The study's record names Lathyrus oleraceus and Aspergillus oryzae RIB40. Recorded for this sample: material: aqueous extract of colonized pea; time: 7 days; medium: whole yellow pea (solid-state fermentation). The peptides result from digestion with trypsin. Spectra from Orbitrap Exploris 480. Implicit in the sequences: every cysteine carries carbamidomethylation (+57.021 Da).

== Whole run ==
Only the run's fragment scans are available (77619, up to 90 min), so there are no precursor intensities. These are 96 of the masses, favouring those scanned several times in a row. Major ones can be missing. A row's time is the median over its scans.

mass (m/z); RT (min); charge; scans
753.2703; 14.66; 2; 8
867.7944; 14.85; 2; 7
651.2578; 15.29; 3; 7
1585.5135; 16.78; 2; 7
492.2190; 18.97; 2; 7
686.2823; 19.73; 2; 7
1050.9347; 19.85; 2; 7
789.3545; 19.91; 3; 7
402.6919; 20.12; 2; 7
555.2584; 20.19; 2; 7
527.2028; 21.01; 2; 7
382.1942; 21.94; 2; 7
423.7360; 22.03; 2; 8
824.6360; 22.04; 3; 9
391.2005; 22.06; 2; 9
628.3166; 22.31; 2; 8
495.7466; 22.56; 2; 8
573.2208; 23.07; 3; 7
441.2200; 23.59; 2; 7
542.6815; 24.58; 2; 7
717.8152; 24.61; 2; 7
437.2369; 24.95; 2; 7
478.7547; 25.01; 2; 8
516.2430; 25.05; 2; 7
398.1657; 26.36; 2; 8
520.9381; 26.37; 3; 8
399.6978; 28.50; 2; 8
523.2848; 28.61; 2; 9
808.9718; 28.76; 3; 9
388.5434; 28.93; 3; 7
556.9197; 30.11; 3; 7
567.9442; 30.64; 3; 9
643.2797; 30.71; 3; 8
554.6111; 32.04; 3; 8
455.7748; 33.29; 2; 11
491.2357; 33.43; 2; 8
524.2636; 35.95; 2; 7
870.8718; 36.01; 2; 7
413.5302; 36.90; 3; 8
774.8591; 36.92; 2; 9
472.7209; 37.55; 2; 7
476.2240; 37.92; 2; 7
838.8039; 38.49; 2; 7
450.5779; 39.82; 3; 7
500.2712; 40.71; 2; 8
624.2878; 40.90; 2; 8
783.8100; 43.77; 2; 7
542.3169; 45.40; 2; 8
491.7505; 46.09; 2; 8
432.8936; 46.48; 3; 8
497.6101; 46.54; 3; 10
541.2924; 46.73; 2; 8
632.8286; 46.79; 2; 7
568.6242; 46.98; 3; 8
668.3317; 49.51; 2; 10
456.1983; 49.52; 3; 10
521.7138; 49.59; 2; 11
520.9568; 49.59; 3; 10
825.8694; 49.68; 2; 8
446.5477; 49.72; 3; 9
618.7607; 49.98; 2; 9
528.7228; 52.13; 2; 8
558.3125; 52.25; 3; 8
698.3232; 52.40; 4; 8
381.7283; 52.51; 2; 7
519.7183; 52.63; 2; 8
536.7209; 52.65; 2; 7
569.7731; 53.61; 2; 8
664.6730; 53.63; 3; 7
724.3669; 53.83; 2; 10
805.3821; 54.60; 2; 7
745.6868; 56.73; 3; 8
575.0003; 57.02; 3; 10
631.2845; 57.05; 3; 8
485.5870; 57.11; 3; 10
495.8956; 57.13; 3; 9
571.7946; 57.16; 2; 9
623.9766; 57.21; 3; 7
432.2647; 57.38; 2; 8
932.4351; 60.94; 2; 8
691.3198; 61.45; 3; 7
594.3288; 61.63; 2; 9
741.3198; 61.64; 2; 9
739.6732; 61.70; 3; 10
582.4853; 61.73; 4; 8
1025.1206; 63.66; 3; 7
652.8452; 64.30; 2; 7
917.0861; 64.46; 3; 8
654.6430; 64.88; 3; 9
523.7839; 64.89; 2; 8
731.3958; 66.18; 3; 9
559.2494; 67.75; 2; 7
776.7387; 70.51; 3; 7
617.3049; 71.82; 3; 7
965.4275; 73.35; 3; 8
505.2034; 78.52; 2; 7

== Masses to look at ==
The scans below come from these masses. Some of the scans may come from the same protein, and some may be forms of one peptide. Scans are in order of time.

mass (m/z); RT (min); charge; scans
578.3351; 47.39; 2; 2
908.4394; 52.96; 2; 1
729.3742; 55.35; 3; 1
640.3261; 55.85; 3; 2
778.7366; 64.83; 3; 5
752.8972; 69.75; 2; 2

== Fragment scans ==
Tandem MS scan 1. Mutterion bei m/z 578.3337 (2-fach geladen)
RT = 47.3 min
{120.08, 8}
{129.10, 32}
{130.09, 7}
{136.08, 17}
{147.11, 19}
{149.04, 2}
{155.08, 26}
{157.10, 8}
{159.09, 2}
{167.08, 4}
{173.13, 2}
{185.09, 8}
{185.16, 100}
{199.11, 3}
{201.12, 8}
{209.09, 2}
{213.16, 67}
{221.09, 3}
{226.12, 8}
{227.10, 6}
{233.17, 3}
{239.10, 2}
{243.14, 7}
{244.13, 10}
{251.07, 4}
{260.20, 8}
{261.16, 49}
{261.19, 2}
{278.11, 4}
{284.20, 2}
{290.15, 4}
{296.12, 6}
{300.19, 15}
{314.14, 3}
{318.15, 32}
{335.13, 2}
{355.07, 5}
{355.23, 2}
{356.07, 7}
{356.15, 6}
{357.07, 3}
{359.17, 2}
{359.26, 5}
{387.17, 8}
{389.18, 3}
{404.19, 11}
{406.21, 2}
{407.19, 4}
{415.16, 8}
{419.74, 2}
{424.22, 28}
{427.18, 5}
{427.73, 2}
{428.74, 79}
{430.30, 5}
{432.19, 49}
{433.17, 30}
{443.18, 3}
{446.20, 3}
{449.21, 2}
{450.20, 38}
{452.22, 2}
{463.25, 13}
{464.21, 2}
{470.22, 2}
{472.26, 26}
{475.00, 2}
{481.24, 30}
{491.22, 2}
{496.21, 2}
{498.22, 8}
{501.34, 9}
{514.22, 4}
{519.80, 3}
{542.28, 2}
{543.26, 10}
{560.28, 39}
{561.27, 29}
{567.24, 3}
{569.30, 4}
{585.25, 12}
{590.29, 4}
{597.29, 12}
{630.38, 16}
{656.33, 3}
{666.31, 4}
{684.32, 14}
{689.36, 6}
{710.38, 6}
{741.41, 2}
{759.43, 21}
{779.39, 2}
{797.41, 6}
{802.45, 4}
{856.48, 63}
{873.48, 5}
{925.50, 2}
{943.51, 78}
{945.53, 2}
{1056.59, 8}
First choice: VLSPEEAAVLK
ID confidence: near certain, 99%
Next best: -
Ions assigned:
y1-H2O: 129.10
y1-NH3: 130.09
y1: 147.11
int. SP-CO: 157.10
int. SP-H2O: 167.08
int. LS-CO: 173.13
int. SP: 185.09
a2: 185.16
int. PE-CO: 199.11
int. LS: 201.12
int. PE-H2O: 209.09
b2: 213.16
int. PE: 227.10
y2: 260.20
int. SPE-H2O: 296.12
b3: 300.19
int. SPE: 314.14
int. PEE: 356.15
y3: 359.26
y8-H2O^2: 419.74
int. PEEA: 427.18
y8^2: 428.74
y4: 430.30
int. SPEE: 443.18
y9-H2O^2: 463.25
y9^2: 472.26
int. PEEAA: 498.22
y5: 501.34
y10-H2O^2: 519.80
int. PEEAAV: 597.29
y6: 630.38
y7-H2O: 741.41
y7: 759.43
b8-H2O: 779.39
b8: 797.41
y8: 856.48
y9-H2O: 925.50
y9: 943.51
y10: 1056.59
Further peaks fit a co-eluting peptide: LVAALVEQASR (2+), giving b3 284.20, b4 355.23, y5 590.29, y6 689.36, y7 802.45, y8 873.48

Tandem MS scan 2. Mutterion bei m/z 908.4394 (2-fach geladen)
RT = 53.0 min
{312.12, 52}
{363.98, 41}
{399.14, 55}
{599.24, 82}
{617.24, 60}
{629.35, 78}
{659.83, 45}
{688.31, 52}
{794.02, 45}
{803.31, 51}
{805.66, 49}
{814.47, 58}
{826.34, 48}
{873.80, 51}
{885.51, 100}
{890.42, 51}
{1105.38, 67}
First choice: EAESEAWQAGKPEATVL
ID confidence: very likely, 90%
Next best: -
Ions assigned:
b3-H2O: 312.12
b6-H2O: 599.24
b6: 617.24
y6: 629.35
y8: 814.47
y9: 885.51

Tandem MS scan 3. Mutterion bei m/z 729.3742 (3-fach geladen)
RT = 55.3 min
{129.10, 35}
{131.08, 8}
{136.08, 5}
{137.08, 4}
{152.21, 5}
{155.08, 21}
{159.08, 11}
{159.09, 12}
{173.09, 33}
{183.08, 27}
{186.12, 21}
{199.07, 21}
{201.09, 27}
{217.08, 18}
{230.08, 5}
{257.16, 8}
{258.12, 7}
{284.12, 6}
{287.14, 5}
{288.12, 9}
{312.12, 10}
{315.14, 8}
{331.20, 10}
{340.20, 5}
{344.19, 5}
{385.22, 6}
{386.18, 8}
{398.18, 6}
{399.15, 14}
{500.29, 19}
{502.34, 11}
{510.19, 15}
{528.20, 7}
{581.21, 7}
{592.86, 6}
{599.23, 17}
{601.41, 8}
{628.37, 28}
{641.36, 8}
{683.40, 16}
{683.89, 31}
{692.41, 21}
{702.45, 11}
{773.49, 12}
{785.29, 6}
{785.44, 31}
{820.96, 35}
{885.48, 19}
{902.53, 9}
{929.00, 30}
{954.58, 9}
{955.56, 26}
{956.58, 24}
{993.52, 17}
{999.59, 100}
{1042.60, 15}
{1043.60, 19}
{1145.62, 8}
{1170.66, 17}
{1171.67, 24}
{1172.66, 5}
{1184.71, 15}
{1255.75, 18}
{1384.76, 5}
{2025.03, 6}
Compared with scan 2, the neutral mass is about 370.24 Da heavier. Moved by the same mass: scan 2's y6 to 999.59 (y9 here), y8 to 1184.71 (y11 here), y9 to 1255.75 (y12 here).
First choice: EAESEAWQAGKPEATVLTLR
ID confidence: near certain, 99%
Next best: -
Ions assigned:
Imm-W: 159.09
a2: 173.09
b2-H2O: 183.08
y3-H2O^2: 186.12
int. ES-H2O: 199.07
b2: 201.09
int. ES: 217.08
int. AGK: 257.16
int. AW: 258.12
int. AES: 288.12
b3-H2O: 312.12
int. AWQ: 386.18
b4-H2O: 399.15
y9^2: 500.29
y4: 502.34
b5-H2O: 528.20
y11^2: 592.86
b6-H2O: 599.23
y5: 601.41
y12^2: 628.37
y13-H2O^2: 683.40
y13-NH3^2: 683.89
y13^2: 692.41
y6: 702.45
y7: 773.49
y14^2: 785.44
y15^2: 820.96
y16^2: 885.48
y8: 902.53
y17^2: 929.00
y18^2: 993.52
y9: 999.59
y11: 1184.71
y12: 1255.75

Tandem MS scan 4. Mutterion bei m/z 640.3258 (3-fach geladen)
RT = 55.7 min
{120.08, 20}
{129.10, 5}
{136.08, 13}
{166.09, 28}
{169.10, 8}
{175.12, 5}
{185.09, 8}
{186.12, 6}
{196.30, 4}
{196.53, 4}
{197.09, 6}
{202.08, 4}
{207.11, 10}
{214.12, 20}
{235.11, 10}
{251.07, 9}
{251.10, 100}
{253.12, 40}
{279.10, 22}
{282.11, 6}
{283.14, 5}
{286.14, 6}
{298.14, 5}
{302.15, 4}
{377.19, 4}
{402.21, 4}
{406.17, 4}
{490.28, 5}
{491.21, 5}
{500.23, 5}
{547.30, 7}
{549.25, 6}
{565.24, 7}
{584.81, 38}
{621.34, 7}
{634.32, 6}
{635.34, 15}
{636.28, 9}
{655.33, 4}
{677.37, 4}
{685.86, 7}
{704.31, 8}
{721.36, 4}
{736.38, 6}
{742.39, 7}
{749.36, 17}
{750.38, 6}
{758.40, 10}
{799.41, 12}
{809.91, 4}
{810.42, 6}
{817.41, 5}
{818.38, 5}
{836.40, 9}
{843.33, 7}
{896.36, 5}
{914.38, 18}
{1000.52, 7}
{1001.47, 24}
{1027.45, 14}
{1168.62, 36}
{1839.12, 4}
First choice: VNSFTTTPAEIHAEFVR
ID confidence: near certain, 99%
Next best: -
Ions assigned:
Imm-F: 120.08
y1: 175.12
a2: 186.12
b2-NH3: 197.09
b2: 214.12
b3-H2O: 283.14
int. PAE: 298.14
y10^2: 584.81
y5: 621.34
prec-H2O^3: 634.32
y11^2: 635.34
y12^2: 685.86
y13^2: 736.38
y6: 758.40
y14^2: 809.91
y8: 1000.52
y10: 1168.62

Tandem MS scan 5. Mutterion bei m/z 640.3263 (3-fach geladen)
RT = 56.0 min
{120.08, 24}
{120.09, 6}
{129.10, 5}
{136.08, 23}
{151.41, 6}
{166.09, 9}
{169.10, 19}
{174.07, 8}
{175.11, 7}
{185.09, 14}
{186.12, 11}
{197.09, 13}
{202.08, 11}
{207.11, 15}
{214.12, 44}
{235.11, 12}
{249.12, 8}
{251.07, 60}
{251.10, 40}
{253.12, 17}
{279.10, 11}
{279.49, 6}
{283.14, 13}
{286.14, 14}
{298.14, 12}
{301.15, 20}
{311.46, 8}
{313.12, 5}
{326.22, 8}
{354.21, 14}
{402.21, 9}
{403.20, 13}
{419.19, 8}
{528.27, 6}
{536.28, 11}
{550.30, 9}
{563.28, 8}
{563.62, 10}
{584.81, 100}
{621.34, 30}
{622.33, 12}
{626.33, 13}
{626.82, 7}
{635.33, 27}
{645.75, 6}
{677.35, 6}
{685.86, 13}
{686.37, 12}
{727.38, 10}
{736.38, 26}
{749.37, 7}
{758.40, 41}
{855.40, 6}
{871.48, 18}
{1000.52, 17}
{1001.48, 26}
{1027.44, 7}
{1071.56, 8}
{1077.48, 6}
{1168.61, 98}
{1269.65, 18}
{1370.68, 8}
Same precursor as scan 4 and at about the same time. The peaks in common include scan 4's y5, y6, y8, y10, y10^2, y11^2, y12^2 and y13^2.
First choice: VNSFTTTPAEIHAEFVR
ID confidence: near certain, 99%
Next best: -
Ions assigned:
Imm-F: 120.08
int. PA: 169.10
a2: 186.12
b2-NH3: 197.09
int. NS: 202.08
int. SF-CO: 207.11
b2: 214.12
int. SF: 235.11
b3-H2O: 283.14
int. PAE: 298.14
b3: 301.15
y9^2: 536.28
y4: 550.30
y10^2: 584.81
y5: 621.34
y11-H2O^2: 626.33
y11-NH3^2: 626.82
y11^2: 635.33
y12-NH3^2: 677.35
y12^2: 685.86
y13-H2O^2: 727.38
y13^2: 736.38
y6: 758.40
y7: 871.48
y8: 1000.52
y9: 1071.56
y10: 1168.61
y11: 1269.65

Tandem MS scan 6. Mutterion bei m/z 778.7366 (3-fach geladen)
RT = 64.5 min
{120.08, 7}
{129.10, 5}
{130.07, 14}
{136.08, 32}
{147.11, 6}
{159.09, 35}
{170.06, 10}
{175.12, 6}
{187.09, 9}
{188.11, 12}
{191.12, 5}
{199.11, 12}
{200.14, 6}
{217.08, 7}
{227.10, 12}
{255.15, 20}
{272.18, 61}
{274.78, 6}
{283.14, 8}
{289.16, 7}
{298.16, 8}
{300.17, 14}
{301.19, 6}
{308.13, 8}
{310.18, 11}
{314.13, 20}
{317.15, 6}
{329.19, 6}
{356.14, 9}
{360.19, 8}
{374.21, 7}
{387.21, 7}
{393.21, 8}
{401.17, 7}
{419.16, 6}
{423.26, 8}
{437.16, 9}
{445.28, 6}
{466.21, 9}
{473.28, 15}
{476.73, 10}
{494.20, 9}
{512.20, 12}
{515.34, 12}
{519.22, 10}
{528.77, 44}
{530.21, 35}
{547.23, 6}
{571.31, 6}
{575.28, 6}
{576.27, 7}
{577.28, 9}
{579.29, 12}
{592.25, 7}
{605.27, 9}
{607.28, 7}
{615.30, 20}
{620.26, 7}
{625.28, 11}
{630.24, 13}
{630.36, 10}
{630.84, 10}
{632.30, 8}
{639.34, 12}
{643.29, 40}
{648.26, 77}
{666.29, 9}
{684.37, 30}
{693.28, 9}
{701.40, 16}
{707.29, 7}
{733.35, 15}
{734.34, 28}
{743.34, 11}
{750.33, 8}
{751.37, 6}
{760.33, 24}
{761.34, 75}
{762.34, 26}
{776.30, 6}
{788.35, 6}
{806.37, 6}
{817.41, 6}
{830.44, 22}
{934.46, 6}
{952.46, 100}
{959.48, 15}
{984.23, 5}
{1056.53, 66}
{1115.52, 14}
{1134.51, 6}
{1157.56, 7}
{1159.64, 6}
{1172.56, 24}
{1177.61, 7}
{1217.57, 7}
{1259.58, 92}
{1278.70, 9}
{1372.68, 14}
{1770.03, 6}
First choice: LPYVPNPPPTTTPEEADILNR
ID confidence: near certain, 99%
Next best: -
Ions assigned:
Imm-Y: 136.08
y1: 175.12
y2: 289.16
int. PEE: 356.14
int. PYV: 360.19
b3: 374.21
int. PPPT: 393.21
a4: 445.28
b4: 473.28
y4: 515.34
y9^2: 528.77
y10^2: 579.29
y5: 630.36
b6: 684.37
y6: 701.40
y15-NH3^2: 817.41
y7: 830.44
y8: 959.48
y9: 1056.53
y10: 1157.56
b11: 1177.61

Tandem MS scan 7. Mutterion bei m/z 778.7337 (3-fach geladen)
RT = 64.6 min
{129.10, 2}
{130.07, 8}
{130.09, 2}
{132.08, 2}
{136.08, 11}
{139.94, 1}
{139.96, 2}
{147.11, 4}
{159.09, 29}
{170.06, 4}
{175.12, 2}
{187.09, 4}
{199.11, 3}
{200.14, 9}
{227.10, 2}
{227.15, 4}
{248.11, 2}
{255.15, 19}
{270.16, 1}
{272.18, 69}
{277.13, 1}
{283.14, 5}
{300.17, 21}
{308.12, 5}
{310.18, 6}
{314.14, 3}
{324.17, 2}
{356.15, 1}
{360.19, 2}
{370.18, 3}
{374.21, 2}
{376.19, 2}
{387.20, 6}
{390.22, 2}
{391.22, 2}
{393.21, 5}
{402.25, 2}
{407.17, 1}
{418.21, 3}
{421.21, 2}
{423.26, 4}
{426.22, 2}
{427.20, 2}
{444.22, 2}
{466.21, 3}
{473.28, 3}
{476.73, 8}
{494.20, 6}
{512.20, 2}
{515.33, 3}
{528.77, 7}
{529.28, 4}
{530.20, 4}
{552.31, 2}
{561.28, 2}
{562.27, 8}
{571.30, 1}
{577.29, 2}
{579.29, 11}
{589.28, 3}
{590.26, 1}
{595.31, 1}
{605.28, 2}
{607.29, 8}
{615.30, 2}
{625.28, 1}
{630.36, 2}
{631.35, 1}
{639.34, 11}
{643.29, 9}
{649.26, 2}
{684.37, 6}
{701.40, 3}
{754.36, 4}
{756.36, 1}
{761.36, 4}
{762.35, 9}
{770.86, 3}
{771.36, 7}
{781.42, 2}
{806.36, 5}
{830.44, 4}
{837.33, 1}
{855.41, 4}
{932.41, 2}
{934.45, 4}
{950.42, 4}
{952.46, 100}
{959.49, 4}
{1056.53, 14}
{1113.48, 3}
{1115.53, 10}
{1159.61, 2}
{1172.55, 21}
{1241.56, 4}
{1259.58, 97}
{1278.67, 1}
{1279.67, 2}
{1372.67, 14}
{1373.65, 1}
Same precursor as scan 6 and at about the same time. Recurring here: scan 6's y4, y5, y6, y7, y8, y9, y9^2 and y10^2.
First choice: LPYVPNPPPTTTPEEADILNR
ID confidence: very likely, 90%
Next best: -
Ions assigned:
Imm-Y: 136.08
y1: 175.12
b3: 374.21
y3: 402.25
b4: 473.28
y4: 515.33
y9^2: 528.77
y10^2: 579.29
y5: 630.36
b6: 684.37
y6: 701.40
b7: 781.42
y7: 830.44
y8: 959.49
y9: 1056.53
b11-H2O: 1159.61
b12: 1278.67
b12 isotope: 1279.67

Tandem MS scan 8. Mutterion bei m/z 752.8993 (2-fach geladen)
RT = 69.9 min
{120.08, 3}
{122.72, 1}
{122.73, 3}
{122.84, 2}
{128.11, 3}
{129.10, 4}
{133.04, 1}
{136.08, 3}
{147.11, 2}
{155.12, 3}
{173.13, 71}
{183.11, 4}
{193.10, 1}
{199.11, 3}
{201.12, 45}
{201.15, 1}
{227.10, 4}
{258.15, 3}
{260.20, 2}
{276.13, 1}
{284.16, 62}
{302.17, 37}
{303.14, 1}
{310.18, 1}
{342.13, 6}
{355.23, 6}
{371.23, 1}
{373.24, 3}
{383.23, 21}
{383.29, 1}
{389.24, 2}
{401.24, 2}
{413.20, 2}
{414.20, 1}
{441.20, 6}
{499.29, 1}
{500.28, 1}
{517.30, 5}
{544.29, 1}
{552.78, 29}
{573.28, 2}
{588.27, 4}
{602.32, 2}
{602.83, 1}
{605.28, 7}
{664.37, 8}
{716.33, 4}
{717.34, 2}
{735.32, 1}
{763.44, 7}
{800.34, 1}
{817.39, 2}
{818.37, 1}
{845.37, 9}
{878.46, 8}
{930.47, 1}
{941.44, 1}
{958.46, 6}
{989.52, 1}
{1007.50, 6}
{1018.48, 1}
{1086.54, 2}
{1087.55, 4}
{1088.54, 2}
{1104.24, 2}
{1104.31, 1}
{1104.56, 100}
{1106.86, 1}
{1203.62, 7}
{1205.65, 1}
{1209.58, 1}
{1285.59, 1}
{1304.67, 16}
First choice: TVTVPEDVFQELK
ID confidence: near certain, 99%
Next best: -
Ions assigned:
Imm-F: 120.08
y1-H2O: 129.10
y1: 147.11
a2: 173.13
b2-H2O: 183.11
int. PE-CO: 199.11
b2: 201.12
int. PE: 227.10
y2: 260.20
b3-H2O: 284.16
b3: 302.17
int. PED: 342.13
a4: 373.24
b4-H2O: 383.23
y3: 389.24
b4: 401.24
int. VPED: 441.20
y4-H2O: 499.29
y4-NH3: 500.28
y4: 517.30
y9^2: 552.78
int. PEDVF: 588.27
y10^2: 602.32
y5: 664.37
int. PEDVFQ: 716.33
y6: 763.44
y7: 878.46
y8: 1007.50
y9-H2O: 1086.54
y9: 1104.56
y10: 1203.62
y11: 1304.67

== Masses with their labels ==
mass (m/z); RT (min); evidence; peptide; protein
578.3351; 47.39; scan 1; VLSPEEAAVLK; DNA, SC003 (Q2UK28)
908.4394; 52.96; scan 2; EAESEAWQAGKPEATVL; DNA, SC009 (Q2UV88)
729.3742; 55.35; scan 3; EAESEAWQAGKPEATVLTLR; DNA, SC009 (Q2UV88)
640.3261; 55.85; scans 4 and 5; VNSFTTTPAEIHAEFVR; DNA, SC009 (Q2UV88)
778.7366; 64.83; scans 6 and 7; LPYVPNPPPTTTPEEADILNR; DNA, SC003 (Q2UK28)
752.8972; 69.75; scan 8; TVTVPEDVFQELK; DNA, SC003 (Q2UK28)

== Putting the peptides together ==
- Scans 1, 6, 7 and 8: 3 peptides of DNA, SC003 (AO090003000977, Q2UK28). These scans cover residues 3-23, 120-130 and 138-150 of its 170 residues.
- Scans 2, 3, 4 and 5: 3 peptides of DNA, SC009 (AO090009000026, Q2UV88). These scans cover residues 229-245 and 265-284 of its 322 residues.